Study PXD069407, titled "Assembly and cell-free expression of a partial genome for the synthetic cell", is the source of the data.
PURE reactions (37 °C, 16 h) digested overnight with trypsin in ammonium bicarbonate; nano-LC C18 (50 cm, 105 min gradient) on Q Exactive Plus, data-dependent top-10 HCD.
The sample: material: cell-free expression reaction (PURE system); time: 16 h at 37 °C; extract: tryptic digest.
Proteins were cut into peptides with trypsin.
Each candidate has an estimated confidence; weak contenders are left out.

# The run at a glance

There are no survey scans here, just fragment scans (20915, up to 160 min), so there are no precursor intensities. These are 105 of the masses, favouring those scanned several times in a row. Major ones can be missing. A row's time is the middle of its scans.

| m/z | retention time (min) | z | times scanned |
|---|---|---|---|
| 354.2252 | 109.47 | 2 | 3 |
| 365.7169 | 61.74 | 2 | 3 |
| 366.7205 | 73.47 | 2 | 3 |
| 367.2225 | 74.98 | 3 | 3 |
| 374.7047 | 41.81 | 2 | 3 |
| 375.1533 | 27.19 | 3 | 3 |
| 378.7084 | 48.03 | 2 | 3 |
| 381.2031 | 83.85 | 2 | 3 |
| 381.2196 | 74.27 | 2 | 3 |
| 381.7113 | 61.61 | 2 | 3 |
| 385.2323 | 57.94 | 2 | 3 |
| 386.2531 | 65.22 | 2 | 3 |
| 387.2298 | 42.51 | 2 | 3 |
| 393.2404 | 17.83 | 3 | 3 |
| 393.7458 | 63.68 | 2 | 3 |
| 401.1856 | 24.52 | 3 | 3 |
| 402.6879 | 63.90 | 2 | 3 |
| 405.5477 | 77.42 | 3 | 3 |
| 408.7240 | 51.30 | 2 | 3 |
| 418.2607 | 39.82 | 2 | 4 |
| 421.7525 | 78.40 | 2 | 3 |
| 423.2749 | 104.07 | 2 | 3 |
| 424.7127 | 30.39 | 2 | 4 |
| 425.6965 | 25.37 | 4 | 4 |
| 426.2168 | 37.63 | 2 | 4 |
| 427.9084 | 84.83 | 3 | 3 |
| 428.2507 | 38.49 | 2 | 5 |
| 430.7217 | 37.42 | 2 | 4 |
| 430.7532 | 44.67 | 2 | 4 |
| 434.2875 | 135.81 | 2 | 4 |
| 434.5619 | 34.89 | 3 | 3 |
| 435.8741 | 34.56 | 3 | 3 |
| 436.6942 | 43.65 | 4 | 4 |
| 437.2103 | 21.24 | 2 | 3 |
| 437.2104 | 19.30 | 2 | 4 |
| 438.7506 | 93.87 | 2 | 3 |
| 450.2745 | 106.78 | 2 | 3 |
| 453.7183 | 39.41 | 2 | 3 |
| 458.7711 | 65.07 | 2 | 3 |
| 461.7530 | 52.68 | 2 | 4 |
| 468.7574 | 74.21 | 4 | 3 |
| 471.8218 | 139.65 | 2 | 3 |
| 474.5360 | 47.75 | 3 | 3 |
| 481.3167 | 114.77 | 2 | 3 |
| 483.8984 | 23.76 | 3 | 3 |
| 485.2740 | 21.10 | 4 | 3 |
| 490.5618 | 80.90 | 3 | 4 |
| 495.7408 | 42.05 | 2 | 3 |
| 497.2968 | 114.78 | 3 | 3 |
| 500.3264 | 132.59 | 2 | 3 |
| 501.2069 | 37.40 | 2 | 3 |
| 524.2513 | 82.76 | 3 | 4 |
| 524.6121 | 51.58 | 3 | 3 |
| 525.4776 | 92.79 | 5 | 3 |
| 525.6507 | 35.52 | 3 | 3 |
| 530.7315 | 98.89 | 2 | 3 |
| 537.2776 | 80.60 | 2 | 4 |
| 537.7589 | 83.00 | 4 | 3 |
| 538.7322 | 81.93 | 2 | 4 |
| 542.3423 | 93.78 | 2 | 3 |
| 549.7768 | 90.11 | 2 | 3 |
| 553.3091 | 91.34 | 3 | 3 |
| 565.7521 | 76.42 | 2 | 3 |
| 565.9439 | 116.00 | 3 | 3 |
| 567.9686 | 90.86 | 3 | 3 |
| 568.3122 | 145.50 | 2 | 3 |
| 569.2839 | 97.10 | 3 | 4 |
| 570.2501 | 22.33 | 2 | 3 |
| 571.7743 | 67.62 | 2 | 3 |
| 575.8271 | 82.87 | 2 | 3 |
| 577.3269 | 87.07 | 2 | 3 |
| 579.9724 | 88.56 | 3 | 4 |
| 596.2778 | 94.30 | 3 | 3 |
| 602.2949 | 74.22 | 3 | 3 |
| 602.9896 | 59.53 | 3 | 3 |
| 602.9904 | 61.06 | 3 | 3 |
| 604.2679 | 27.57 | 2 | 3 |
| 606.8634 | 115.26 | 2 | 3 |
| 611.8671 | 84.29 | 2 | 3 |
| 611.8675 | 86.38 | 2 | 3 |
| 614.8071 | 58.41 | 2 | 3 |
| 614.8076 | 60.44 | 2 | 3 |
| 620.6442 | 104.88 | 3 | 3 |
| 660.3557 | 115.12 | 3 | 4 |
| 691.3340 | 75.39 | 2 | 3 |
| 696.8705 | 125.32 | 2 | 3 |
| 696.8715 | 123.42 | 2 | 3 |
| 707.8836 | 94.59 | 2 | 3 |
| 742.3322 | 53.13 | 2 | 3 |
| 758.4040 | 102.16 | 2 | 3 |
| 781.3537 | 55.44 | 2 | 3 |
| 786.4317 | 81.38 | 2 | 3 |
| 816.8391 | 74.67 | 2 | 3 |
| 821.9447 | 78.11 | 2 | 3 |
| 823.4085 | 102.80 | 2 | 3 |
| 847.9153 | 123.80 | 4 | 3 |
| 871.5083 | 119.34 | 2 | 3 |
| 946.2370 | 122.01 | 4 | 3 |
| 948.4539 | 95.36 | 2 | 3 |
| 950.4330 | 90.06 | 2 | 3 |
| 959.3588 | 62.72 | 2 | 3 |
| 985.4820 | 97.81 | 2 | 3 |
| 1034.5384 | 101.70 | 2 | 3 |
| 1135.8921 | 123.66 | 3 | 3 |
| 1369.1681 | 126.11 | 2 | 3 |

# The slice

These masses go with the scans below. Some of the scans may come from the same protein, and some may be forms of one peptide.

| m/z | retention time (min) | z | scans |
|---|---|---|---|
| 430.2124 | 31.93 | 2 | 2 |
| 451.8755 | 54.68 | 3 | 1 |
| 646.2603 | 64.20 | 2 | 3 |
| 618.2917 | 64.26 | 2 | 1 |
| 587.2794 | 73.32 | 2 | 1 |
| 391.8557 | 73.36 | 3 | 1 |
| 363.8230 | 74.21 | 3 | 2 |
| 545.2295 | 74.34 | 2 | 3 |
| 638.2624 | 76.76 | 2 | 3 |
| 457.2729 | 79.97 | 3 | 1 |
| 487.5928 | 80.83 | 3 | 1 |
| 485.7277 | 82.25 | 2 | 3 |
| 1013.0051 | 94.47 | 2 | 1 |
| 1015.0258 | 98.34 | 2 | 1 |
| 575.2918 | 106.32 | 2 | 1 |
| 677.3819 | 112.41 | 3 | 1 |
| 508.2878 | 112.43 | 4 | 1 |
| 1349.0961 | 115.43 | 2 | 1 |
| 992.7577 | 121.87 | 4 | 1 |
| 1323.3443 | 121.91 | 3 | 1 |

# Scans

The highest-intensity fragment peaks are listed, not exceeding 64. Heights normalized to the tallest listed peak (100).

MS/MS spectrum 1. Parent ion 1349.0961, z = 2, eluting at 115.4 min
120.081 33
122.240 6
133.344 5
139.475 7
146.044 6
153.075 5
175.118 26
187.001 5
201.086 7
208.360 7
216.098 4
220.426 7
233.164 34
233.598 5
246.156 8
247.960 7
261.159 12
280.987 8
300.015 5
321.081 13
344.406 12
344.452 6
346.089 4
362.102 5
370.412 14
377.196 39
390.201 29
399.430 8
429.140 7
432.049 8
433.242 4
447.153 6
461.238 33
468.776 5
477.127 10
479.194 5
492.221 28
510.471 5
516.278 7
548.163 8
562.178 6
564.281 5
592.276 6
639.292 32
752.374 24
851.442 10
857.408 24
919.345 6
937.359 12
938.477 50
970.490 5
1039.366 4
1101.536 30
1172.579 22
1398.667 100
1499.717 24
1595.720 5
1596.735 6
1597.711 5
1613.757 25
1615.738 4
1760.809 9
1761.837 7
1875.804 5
Top hit: FIEAMDDDFNTPEAYSVLFDMAR - almost certain, 99%
Identified fragments: 120.081 -> immonium F | 175.118 -> y(1) | 201.086 -> EA internal | 216.098 -> NT internal | 233.164 -> a(2) | 246.156 -> y(2) | 261.159 -> b(2) | 346.089 -> DDD internal | 362.102 -> MDD internal | 377.196 -> y(3) | 390.201 -> b(3) | 433.242 -> a(4) | 447.153 -> EAMD internal | 461.238 -> b(4) | 477.127 -> MDDD internal | 492.221 -> y(4) | 564.281 -> a(5) | 592.276 -> b(5) | 639.292 -> y(5) | 752.374 -> y(6) | 851.442 -> y(7) | 919.345 -> b(8)-H2O | 937.359 -> b(8) | 938.477 -> y(8) | 1101.536 -> y(9) | 1172.579 -> y(10) | 1398.667 -> y(12) | 1499.717 -> y(13) | 1596.735 -> y(14)-NH3 | 1613.757 -> y(14)

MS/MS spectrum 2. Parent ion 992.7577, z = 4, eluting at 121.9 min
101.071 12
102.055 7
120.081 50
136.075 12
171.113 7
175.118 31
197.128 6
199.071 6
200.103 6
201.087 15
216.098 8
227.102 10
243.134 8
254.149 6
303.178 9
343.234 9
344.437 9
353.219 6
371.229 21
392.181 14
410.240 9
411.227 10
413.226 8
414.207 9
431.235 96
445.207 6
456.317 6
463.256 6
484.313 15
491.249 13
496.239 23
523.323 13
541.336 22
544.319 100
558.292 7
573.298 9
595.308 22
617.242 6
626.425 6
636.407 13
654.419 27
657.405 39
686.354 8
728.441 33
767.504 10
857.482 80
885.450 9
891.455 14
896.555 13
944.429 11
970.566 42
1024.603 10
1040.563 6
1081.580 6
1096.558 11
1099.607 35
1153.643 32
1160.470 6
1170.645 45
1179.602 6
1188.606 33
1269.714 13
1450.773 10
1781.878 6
Top hit: LSAVLGLLEQEPEAFLQSGAQADDSEVAEIEALIQQR - almost certain, 99%
Identified fragments: 101.071 -> immonium Q | 102.055 -> immonium E | 120.081 -> immonium F | 171.113 -> AV internal | 175.118 -> y(1) | 200.103 -> AQ internal | 201.087 -> EA internal | 216.098 -> QS internal | 227.102 -> EP internal | 243.134 -> LE internal | 254.149 -> b(3)-H2O | 303.178 -> y(2) | 343.234 -> a(4) | 353.219 -> b(4)-H2O | 371.229 -> b(4) | 413.226 -> y(3)-H2O | 414.207 -> y(3)-NH3 | 431.235 -> y(3) | 445.207 -> PEAF internal | 456.317 -> a(5) | 484.313 -> b(5) | 523.323 -> b(6)-H2O | 541.336 -> b(6) | 544.319 -> y(4) | 558.292 -> PEAFL internal | 626.425 -> a(7) | 636.407 -> b(7)-H2O | 654.419 -> b(7) | 657.405 -> y(5) | 686.354 -> PEAFLQ internal | 728.441 -> y(6) | 767.504 -> b(8) | 857.482 -> y(7) | 970.566 -> y(8) | 1024.603 -> b(10) | 1099.607 -> y(9) | 1153.643 -> b(11) | 1170.645 -> y(10) | 1269.714 -> y(11) | 1450.773 -> b(14)

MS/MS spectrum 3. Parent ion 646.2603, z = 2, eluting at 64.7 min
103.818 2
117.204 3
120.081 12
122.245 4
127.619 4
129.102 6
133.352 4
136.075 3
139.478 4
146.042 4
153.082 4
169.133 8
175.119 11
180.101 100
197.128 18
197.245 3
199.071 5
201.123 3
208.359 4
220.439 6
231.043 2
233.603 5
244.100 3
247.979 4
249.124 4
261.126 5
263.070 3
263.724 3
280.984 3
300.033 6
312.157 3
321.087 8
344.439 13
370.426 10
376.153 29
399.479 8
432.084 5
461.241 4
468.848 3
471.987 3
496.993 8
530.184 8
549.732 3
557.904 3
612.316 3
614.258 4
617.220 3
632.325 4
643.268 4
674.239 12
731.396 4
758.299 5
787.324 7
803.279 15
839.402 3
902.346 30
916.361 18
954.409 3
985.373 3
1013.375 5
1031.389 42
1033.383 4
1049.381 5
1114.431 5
Top hit: LM(+15.99)DLGC(+305.07)YR - highly likely, 85%
Identified fragments: 136.075 -> immonium Y | 175.119 -> y(1) | 197.128 -> b(2)-CH4SO | 261.126 -> b(2) | 312.157 -> b(3)-CH4SO | 376.153 -> b(3) | 614.258 -> precursor-CH4SO^2+ | 803.279 -> y(4) | 916.361 -> y(5) | 1013.375 -> y(6)-H2O | 1031.389 -> y(6) | 1114.431 -> y(7)-CH4SO

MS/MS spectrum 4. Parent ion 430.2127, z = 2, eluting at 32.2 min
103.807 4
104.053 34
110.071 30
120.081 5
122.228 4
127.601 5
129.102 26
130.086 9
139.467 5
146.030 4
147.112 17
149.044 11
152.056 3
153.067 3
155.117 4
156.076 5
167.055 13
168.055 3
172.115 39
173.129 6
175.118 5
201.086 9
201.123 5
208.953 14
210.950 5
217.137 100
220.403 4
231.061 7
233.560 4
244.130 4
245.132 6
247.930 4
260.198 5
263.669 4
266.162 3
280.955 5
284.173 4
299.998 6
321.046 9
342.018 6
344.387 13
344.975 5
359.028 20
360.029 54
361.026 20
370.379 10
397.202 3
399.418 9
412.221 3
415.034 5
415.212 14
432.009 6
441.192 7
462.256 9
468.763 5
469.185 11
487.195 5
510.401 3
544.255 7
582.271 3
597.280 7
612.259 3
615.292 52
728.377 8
Top hit: MIAEMHK - almost certain, 99%
Identified fragments: 104.053 -> immonium M | 110.071 -> immonium H | 129.102 -> y(1)-H2O | 130.086 -> y(1)-NH3 | 147.112 -> y(1) | 217.137 -> a(2) | 245.132 -> b(2) | 266.162 -> y(2)-H2O | 284.173 -> y(2) | 397.202 -> y(3)-H2O | 415.212 -> y(3) | 469.185 -> AEMH internal | 544.255 -> y(4) | 597.280 -> y(5)-H2O | 615.292 -> y(5) | 728.377 -> y(6)

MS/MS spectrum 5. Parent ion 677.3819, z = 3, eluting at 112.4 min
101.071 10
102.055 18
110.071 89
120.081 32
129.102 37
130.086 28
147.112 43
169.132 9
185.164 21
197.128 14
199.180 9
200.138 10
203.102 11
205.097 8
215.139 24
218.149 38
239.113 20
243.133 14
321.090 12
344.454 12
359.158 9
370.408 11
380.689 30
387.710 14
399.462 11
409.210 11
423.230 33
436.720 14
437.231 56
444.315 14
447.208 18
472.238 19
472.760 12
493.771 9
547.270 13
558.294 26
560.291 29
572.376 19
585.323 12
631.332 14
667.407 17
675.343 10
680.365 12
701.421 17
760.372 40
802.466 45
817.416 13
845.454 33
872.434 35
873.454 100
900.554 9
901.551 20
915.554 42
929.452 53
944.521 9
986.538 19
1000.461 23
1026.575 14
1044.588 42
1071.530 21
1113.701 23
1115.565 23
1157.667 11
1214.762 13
Top hit: ATHHIAEIIELTEQLIAK - almost certain, 99%
Identified fragments: 101.071 -> immonium Q | 102.055 -> immonium E | 110.071 -> immonium H | 129.102 -> y(1)-H2O | 130.086 -> y(1)-NH3 | 147.112 -> y(1) | 197.128 -> LT-H2O internal | 200.138 -> y(2)-H2O | 215.139 -> LT internal | 218.149 -> y(2) | 239.113 -> TH internal | 243.133 -> EI internal | 380.689 -> b(7)^2+ | 437.231 -> b(8)^2+ | 444.315 -> y(4) | 447.208 -> b(4) | 472.238 -> LTEQ internal | 493.771 -> b(9)^2+ | 558.294 -> b(10)^2+ | 560.291 -> b(5) | 572.376 -> y(5) | 631.332 -> b(6) | 701.421 -> y(6) | 760.372 -> b(7) | 802.466 -> y(7) | 845.454 -> a(8) | 873.454 -> b(8) | 915.554 -> y(8) | 986.538 -> b(9) | 1026.575 -> y(9)-H2O | 1044.588 -> y(9) | 1157.667 -> y(10)

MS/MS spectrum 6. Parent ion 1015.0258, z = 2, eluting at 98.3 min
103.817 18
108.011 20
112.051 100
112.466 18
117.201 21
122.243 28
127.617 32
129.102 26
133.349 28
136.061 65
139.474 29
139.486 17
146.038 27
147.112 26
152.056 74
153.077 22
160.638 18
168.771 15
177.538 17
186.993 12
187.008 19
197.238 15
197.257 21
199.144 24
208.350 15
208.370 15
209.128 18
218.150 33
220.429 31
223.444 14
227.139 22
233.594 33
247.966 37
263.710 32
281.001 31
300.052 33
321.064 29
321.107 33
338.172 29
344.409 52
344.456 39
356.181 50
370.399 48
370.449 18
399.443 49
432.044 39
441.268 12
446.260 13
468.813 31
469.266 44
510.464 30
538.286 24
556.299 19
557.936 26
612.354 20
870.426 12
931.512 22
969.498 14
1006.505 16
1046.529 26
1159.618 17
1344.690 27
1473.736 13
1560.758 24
Top hit: (+26.02)-ISELSEGQIDTLRDEVAK - highly likely, 90%
Identified fragments: 129.102 -> y(1)-H2O | 147.112 -> y(1) | 199.144 -> a(2) | 209.128 -> b(2)-H2O | 218.150 -> y(2) | 227.139 -> b(2) | 338.172 -> b(3)-H2O | 356.181 -> b(3) | 441.268 -> a(4) | 446.260 -> y(4) | 469.266 -> b(4) | 538.286 -> b(5)-H2O | 556.299 -> b(5) | 870.426 -> b(8) | 931.512 -> y(8) | 1006.505 -> precursor-NH3^2+ | 1046.529 -> y(9) | 1159.618 -> y(10) | 1344.690 -> y(12) | 1473.736 -> y(13) | 1560.758 -> y(14)

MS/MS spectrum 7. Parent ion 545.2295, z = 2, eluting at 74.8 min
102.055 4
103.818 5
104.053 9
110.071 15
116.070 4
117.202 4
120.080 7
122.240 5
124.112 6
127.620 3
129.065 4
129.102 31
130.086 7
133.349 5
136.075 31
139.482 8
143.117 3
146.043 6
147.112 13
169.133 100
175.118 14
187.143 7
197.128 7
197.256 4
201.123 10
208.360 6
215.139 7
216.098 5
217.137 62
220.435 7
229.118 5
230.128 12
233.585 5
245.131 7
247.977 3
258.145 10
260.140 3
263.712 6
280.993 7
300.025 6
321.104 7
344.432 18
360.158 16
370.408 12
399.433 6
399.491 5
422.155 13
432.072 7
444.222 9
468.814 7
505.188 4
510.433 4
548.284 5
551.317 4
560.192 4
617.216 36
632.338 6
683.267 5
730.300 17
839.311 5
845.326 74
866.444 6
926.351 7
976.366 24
Top hit: LMDLGC(+119.00)YR - highly likely, 85%
Identified fragments: 104.053 -> immonium M | 136.075 -> immonium Y | 175.118 -> y(1) | 217.137 -> a(2) | 245.131 -> b(2) | 360.158 -> b(3) | 560.192 -> y(3) | 617.216 -> y(4) | 730.300 -> y(5) | 845.326 -> y(6) | 976.366 -> y(7)

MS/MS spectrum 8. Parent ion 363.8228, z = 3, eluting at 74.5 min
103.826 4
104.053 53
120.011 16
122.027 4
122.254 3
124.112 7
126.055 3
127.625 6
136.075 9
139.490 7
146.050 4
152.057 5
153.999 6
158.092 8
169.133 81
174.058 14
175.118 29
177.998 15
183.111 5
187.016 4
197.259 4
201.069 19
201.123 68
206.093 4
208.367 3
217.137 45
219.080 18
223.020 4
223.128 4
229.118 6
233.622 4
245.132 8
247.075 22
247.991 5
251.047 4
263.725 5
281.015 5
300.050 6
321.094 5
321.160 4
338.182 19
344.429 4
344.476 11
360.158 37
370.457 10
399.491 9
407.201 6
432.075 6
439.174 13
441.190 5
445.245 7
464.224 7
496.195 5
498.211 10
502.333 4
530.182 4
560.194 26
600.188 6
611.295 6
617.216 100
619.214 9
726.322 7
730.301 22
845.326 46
Same neutral mass as scan 7, at another charge and at about the same time. Shared peaks include that scan's b(2), b(3), y(1), y(3), y(4), y(5) and y(6).
Top hit: LMDLGC(+119.00)YR - highly likely, 90%
Identified fragments: 104.053 -> immonium M | 136.075 -> immonium Y | 158.092 -> y(1)-NH3 | 175.118 -> y(1) | 201.123 -> DL-CO internal | 217.137 -> a(2) | 219.080 -> MD-CO internal | 229.118 -> DL internal | 245.132 -> b(2) | 247.075 -> MD internal | 338.182 -> y(2) | 360.158 -> b(3) | 560.194 -> y(3) | 600.188 -> y(4)-NH3 | 617.216 -> y(4) | 730.301 -> y(5) | 845.326 -> y(6)

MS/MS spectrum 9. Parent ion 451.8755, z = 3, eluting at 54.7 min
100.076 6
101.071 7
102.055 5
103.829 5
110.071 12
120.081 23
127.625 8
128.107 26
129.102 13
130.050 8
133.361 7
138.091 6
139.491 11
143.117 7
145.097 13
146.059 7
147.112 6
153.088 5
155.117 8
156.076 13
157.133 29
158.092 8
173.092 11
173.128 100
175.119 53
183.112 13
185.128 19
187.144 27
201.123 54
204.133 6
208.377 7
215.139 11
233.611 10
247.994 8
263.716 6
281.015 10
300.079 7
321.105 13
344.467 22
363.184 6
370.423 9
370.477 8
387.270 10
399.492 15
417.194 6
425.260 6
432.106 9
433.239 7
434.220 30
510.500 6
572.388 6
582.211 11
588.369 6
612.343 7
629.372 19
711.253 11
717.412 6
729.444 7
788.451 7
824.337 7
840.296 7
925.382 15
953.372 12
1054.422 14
Top hit: VTVTLEC(+305.07)QR - highly likely, 90%
Identified fragments: 101.071 -> immonium Q | 102.055 -> immonium E | 158.092 -> y(1)-NH3 | 173.128 -> a(2) | 175.119 -> y(1) | 183.112 -> b(2)-H2O | 201.123 -> b(2) | 711.253 -> y(3) | 840.296 -> y(4) | 953.372 -> y(5) | 1054.422 -> y(6)

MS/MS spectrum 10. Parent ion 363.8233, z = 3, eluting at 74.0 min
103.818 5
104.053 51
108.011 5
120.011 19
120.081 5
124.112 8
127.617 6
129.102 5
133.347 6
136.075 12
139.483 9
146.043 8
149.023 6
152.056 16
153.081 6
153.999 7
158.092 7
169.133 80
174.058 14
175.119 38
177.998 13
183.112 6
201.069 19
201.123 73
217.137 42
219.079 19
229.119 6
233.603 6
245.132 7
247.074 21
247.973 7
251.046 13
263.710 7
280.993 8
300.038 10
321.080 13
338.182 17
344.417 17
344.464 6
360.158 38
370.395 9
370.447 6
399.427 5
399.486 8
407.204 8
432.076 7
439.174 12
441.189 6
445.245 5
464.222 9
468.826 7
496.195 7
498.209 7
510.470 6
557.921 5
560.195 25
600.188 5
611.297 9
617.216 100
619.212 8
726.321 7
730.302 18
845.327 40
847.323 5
Same precursor as scan 8. Recurring here: scan 8's b(2), b(3), y(1), y(2), y(3), y(4), y(5) and y(6).
Top hit: LMDLGC(+119.00)YR - highly likely, 90%
Identified fragments: 104.053 -> immonium M | 136.075 -> immonium Y | 158.092 -> y(1)-NH3 | 175.119 -> y(1) | 201.123 -> DL-CO internal | 217.137 -> a(2) | 219.079 -> MD-CO internal | 229.119 -> DL internal | 245.132 -> b(2) | 247.074 -> MD internal | 338.182 -> y(2) | 360.158 -> b(3) | 560.195 -> y(3) | 600.188 -> y(4)-NH3 | 617.216 -> y(4) | 730.302 -> y(5) | 845.327 -> y(6)

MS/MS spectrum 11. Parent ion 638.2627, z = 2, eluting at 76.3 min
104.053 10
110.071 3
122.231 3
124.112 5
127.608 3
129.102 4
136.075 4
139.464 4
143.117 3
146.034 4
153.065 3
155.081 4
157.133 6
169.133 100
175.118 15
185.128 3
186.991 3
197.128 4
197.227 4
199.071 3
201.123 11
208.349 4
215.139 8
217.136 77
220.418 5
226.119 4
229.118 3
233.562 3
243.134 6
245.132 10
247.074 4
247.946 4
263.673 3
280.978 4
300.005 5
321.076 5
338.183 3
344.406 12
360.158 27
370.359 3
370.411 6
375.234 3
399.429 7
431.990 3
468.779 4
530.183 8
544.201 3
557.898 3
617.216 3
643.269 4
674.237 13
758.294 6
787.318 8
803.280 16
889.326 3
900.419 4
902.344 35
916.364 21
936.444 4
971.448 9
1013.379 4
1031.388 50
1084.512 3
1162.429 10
Relative to scan 3, this peptide measures about 16.00 Da lighter. Shared peaks include that scan's y(1), y(4), y(5) and y(6). Moved by the same mass: scan 3's b(2) to 245.132, b(3) to 360.158.
Top hit: LMDLGC(+305.07)YR - highly likely, 85%
Identified fragments: 104.053 -> immonium M | 136.075 -> immonium Y | 175.118 -> y(1) | 217.136 -> a(2) | 245.132 -> b(2) | 338.183 -> y(2) | 360.158 -> b(3) | 803.280 -> y(4) | 916.364 -> y(5) | 1013.379 -> y(6)-H2O | 1031.388 -> y(6) | 1162.429 -> y(7)

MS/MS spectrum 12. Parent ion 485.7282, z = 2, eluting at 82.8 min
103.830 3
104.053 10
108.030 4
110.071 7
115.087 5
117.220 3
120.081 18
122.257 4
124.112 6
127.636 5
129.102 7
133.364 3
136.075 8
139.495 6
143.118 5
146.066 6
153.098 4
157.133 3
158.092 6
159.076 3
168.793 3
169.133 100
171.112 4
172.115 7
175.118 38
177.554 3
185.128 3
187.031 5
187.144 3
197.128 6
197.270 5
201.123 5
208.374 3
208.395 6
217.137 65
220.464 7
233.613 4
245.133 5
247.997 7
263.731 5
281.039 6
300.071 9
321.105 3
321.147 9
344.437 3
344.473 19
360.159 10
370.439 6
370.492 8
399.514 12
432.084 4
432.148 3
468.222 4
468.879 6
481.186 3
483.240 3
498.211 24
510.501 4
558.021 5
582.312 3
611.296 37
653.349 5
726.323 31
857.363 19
Against scan 7, the neutral mass is about 119.00 Da lighter. Recurring here: that scan's b(2), b(3) and y(1). Shifted by that mass: scan 7's y(4) to 498.211, y(5) to 611.296, y(6) to 726.323, y(7) to 857.363.
Top hit: LMDLGCYR - almost certain, 99%
Identified fragments: 104.053 -> immonium M | 136.075 -> immonium Y | 143.118 -> LG-CO internal | 158.092 -> y(1)-NH3 | 171.112 -> LG internal | 175.118 -> y(1) | 217.137 -> a(2) | 245.133 -> b(2) | 360.159 -> b(3) | 481.186 -> y(4)-NH3 | 498.211 -> y(4) | 611.296 -> y(5) | 726.323 -> y(6) | 857.363 -> y(7)

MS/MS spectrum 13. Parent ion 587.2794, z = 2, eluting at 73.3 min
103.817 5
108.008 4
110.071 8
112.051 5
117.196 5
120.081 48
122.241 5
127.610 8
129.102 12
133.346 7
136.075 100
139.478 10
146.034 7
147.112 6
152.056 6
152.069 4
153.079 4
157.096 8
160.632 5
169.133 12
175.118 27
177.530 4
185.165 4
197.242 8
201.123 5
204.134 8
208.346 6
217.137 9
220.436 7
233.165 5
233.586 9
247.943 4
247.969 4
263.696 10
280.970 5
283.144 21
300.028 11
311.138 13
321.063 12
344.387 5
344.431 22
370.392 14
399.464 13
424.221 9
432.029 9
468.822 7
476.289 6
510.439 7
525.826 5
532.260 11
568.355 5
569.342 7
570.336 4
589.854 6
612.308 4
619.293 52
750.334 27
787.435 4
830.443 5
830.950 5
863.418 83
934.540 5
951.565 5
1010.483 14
Top hit: YFLMSGHYR - almost certain, 99%
Identified fragments: 110.071 -> immonium H | 120.081 -> immonium F | 136.075 -> immonium Y | 175.118 -> y(1) | 283.144 -> a(2) | 311.138 -> b(2) | 424.221 -> b(3) | 532.260 -> y(4) | 619.293 -> y(5) | 750.334 -> y(6) | 863.418 -> y(7) | 1010.483 -> y(8)

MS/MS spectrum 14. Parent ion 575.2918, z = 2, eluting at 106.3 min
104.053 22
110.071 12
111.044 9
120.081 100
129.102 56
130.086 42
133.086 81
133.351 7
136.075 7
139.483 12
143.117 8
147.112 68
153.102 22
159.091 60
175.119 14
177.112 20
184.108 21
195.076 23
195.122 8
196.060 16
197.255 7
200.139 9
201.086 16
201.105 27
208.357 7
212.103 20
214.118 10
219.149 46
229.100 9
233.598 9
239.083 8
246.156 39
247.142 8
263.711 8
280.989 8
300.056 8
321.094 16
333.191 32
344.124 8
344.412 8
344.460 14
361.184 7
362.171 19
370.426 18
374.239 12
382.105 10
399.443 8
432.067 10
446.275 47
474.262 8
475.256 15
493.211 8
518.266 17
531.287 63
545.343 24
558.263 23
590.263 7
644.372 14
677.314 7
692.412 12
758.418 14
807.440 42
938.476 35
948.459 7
Top hit: NPMDFVLWK - almost certain, 99%
Identified fragments: 104.053 -> immonium M | 120.081 -> immonium F | 129.102 -> y(1)-H2O | 130.086 -> y(1)-NH3 | 147.112 -> y(1) | 159.091 -> immonium W | 184.108 -> a(2) | 195.076 -> b(2)-NH3 | 201.105 -> PM-CO internal | 212.103 -> b(2) | 219.149 -> FV-CO internal | 229.100 -> PM internal | 247.142 -> FV internal | 333.191 -> y(2) | 344.124 -> PMD internal | 362.171 -> DFV internal | 446.275 -> y(3) | 475.256 -> DFVL internal | 493.211 -> MDFV internal | 518.266 -> y(8)^2+ | 545.343 -> y(4) | 590.263 -> PMDFV internal | 692.412 -> y(5) | 807.440 -> y(6) | 938.476 -> y(7)

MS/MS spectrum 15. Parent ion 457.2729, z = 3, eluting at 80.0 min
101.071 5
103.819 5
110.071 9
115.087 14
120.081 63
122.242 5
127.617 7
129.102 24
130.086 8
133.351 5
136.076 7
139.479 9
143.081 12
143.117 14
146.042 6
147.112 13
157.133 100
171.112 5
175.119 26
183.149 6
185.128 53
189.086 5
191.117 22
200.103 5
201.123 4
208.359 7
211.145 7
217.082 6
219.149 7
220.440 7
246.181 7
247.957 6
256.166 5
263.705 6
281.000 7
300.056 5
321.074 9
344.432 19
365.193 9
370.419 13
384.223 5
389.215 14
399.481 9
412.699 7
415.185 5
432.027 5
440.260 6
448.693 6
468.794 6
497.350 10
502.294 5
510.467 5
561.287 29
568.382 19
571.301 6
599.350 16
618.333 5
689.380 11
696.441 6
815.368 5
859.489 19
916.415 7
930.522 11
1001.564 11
Top hit: no peptide assigned

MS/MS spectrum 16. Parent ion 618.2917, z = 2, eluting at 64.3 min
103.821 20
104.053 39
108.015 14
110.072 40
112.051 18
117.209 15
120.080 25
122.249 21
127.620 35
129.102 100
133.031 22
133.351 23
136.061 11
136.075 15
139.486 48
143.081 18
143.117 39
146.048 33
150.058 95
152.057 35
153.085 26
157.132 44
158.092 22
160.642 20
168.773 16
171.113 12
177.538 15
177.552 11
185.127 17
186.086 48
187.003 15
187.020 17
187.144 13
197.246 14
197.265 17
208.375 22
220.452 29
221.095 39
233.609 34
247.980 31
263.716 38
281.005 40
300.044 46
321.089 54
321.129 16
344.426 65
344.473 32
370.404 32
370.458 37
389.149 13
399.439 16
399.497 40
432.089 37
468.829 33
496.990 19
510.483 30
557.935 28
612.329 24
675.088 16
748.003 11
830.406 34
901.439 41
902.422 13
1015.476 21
Top hit: LKAEDMAAANAM - more likely than not, 75%
Identified fragments: 104.053 -> immonium M | 150.058 -> y(1) | 221.095 -> y(2) | 389.149 -> y(4)-NH3 | 830.406 -> b(8) | 901.439 -> b(9) | 1015.476 -> b(10)

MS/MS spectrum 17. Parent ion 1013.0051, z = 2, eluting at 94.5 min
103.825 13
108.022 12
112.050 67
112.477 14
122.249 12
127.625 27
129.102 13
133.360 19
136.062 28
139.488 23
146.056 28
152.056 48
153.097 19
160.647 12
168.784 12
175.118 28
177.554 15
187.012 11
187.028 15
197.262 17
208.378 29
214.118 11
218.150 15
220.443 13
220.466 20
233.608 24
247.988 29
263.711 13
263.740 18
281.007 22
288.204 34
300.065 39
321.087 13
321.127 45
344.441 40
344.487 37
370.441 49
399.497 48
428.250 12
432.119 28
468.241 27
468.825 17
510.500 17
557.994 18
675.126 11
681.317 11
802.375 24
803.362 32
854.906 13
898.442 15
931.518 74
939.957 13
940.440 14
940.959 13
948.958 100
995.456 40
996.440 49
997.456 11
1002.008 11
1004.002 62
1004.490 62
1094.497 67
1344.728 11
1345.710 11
Top hit: unidentified

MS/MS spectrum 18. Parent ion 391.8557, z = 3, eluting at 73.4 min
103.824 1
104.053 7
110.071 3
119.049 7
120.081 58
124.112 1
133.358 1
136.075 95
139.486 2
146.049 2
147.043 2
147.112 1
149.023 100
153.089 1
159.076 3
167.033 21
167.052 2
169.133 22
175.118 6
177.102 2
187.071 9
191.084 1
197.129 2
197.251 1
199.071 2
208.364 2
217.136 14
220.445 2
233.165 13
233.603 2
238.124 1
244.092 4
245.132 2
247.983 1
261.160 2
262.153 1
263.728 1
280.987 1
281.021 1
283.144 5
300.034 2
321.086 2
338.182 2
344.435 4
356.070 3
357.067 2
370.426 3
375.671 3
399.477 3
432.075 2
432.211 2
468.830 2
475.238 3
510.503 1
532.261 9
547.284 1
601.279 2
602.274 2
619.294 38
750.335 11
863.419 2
The same neutral mass as scan 13, at another charge and at about the same time. Recurring here: scan 13's y(1), y(4), y(5), y(6) and y(7).
Top hit: YFLMSGHYR - almost certain, 99%
Identified fragments: 104.053 -> immonium M | 110.071 -> immonium H | 120.081 -> immonium F | 136.075 -> immonium Y | 175.118 -> y(1) | 217.136 -> LM-CO internal | 233.165 -> FL-CO internal | 238.124 -> y(3)^2+ | 245.132 -> LM internal | 261.160 -> FL internal | 283.144 -> a(2) | 338.182 -> y(2) | 375.671 -> y(6)^2+ | 432.211 -> y(7)^2+ | 475.238 -> y(3) | 532.261 -> y(4) | 601.279 -> y(5)-H2O | 619.294 -> y(5) | 750.335 -> y(6) | 863.419 -> y(7)

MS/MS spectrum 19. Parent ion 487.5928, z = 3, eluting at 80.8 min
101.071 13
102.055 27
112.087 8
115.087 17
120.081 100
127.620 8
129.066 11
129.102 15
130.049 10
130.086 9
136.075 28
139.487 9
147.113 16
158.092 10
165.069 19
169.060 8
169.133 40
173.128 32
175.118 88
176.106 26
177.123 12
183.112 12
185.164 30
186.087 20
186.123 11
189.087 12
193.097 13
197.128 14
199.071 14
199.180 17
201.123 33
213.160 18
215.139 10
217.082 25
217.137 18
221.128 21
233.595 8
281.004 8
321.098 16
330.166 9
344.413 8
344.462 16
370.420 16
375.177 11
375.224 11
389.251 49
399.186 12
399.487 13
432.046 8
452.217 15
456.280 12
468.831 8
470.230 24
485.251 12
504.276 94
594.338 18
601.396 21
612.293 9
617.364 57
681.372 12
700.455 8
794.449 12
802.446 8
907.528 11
Top hit: ISELSEGQIDTLR - almost certain, 99%
Identified fragments: 101.071 -> immonium Q | 102.055 -> immonium E | 112.087 -> immonium R-NH3 | 158.092 -> y(1)-NH3 | 173.128 -> a(2) | 175.118 -> y(1) | 183.112 -> b(2)-H2O | 186.123 -> y(3)-H2O^2+ | 201.123 -> b(2) | 330.166 -> b(3) | 389.251 -> y(3) | 504.276 -> y(4) | 617.364 -> y(5) | 802.446 -> y(7)

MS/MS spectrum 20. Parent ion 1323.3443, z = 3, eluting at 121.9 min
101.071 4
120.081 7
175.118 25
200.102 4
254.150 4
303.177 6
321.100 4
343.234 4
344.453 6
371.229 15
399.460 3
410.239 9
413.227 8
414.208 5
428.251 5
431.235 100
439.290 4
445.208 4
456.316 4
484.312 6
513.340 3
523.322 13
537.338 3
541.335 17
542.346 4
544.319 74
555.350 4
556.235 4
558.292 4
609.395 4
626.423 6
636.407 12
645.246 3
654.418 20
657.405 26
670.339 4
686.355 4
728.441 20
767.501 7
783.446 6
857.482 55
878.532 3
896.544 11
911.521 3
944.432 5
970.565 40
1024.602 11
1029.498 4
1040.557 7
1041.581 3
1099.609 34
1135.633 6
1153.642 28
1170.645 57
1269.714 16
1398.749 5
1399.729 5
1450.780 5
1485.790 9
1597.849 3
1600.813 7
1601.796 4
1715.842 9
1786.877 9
The same neutral mass as scan 2, in a different charge state and at about the same time. The peaks in common include scan 2's y(4), y(5), y(6), y(7), y(8), y(9), y(10) and y(11).
Top hit: LSAVLGLLEQEPEAFLQSGAQADDSEVAEIEALIQQR - almost certain, 99%
Identified fragments: 101.071 -> immonium Q | 120.081 -> immonium F | 175.118 -> y(1) | 200.102 -> AQ internal | 254.150 -> b(3)-H2O | 303.177 -> y(2) | 343.234 -> a(4) | 371.229 -> b(4) | 413.227 -> y(3)-H2O | 414.208 -> y(3)-NH3 | 431.235 -> y(3) | 445.208 -> PEAF internal | 456.316 -> a(5) | 484.312 -> b(5) | 513.340 -> a(6) | 523.322 -> b(6)-H2O | 541.335 -> b(6) | 544.319 -> y(4) | 558.292 -> PEAFL internal | 626.423 -> a(7) | 636.407 -> b(7)-H2O | 654.418 -> b(7) | 657.405 -> y(5) | 728.441 -> y(6) | 767.501 -> b(8) | 857.482 -> y(7) | 878.532 -> b(9)-H2O | 896.544 -> b(9) | 970.565 -> y(8) | 1024.602 -> b(10) | 1099.609 -> y(9) | 1135.633 -> b(11)-H2O | 1153.642 -> b(11) | 1170.645 -> y(10) | 1269.714 -> y(11) | 1398.749 -> y(12) | 1450.780 -> b(14) | 1485.790 -> y(13) | 1597.849 -> b(15) | 1600.813 -> y(14) | 1715.842 -> y(15) | 1786.877 -> y(16)

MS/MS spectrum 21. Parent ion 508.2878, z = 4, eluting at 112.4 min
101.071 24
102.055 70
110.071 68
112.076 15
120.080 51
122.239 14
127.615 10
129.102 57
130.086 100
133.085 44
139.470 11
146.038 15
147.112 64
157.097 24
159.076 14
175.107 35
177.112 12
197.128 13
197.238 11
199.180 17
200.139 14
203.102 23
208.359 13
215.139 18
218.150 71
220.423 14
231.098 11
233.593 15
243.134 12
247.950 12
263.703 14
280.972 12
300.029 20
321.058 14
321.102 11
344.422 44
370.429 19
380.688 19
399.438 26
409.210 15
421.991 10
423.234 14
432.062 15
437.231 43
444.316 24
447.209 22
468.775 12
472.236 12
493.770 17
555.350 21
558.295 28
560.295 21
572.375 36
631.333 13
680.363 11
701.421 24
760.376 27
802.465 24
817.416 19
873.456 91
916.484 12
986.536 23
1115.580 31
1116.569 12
The same neutral mass as scan 5, at another charge and at about the same time. Shared peaks include that scan's b(9)^2+, b(10)^2+, y(1), y(2), y(4), y(5), y(6) and y(7).
Top hit: ATHHIAEIIELTEQLIAK - almost certain, 99%
Identified fragments: 101.071 -> immonium Q | 102.055 -> immonium E | 110.071 -> immonium H | 129.102 -> y(1)-H2O | 130.086 -> y(1)-NH3 | 147.112 -> y(1) | 197.128 -> LT-H2O internal | 200.139 -> y(2)-H2O | 203.102 -> TE-CO internal | 215.139 -> LT internal | 218.150 -> y(2) | 231.098 -> TE internal | 243.134 -> EI internal | 380.688 -> b(7)^2+ | 437.231 -> b(8)^2+ | 444.316 -> y(4) | 447.209 -> b(4) | 472.236 -> LTEQ internal | 493.770 -> b(9)^2+ | 555.350 -> y(5)-NH3 | 558.295 -> b(10)^2+ | 560.295 -> b(5) | 572.375 -> y(5) | 631.333 -> b(6) | 701.421 -> y(6) | 760.376 -> b(7) | 802.465 -> y(7) | 873.456 -> b(8) | 986.536 -> b(9) | 1115.580 -> b(10)

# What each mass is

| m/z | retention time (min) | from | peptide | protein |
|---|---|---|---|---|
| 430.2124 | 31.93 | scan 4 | MIAEMHK | cysS |
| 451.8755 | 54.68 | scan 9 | VTVTLEC(+305.07)QR | yceD |
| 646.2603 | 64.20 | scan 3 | LM(+15.99)DLGC(+305.07)YR | rpsM |
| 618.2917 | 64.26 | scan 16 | LKAEDMAAANAM (uncertain) | cysS, if the peptide is right |
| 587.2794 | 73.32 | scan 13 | YFLMSGHYR | cysS |
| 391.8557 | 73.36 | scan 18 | YFLMSGHYR | cysS |
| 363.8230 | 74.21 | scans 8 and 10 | LMDLGC(+119.00)YR | rpsM |
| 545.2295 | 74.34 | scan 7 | LMDLGC(+119.00)YR | rpsM |
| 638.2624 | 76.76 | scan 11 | LMDLGC(+305.07)YR | rpsM |
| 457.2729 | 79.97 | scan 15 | no label | - |
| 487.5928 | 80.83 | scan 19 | ISELSEGQIDTLR | rpsM |
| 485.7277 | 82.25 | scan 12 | LMDLGCYR | rpsM |
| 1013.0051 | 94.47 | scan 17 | no label | - |
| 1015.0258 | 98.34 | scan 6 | (+26.02)-ISELSEGQIDTLRDEVAK | rpsM |
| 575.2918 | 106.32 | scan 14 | NPMDFVLWK | cysS |
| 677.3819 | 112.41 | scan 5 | ATHHIAEIIELTEQLIAK | cysS |
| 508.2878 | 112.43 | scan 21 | ATHHIAEIIELTEQLIAK | cysS |
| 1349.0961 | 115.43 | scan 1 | FIEAMDDDFNTPEAYSVLFDMAR | cysS |
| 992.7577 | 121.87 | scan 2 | LSAVLGLLEQEPEAFLQSGAQADDSEVAEIEALIQQR | cysS |
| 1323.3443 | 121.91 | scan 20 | LSAVLGLLEQEPEAFLQSGAQADDSEVAEIEALIQQR | cysS |

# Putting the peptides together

- Scans 1, 2, 4, 5, 13, 14, 18, 20 and 21: 6 peptides of Cysteine--tRNA ligase (cysS, P21888, Escherichia coli). These scans cover residues 92-98, 114-131, 177-185, 291-299, 342-364 and 387-423 of its 461 residues. Scan 16 may belong here too.
- Scans 3, 6, 7, 8, 10, 11, 12 and 19: 3 peptides of Small ribosomal subunit protein uS13 (rpsM, P0A7T1, Escherichia coli). These scans cover residues 45-62 and 80-87 of its 118 residues.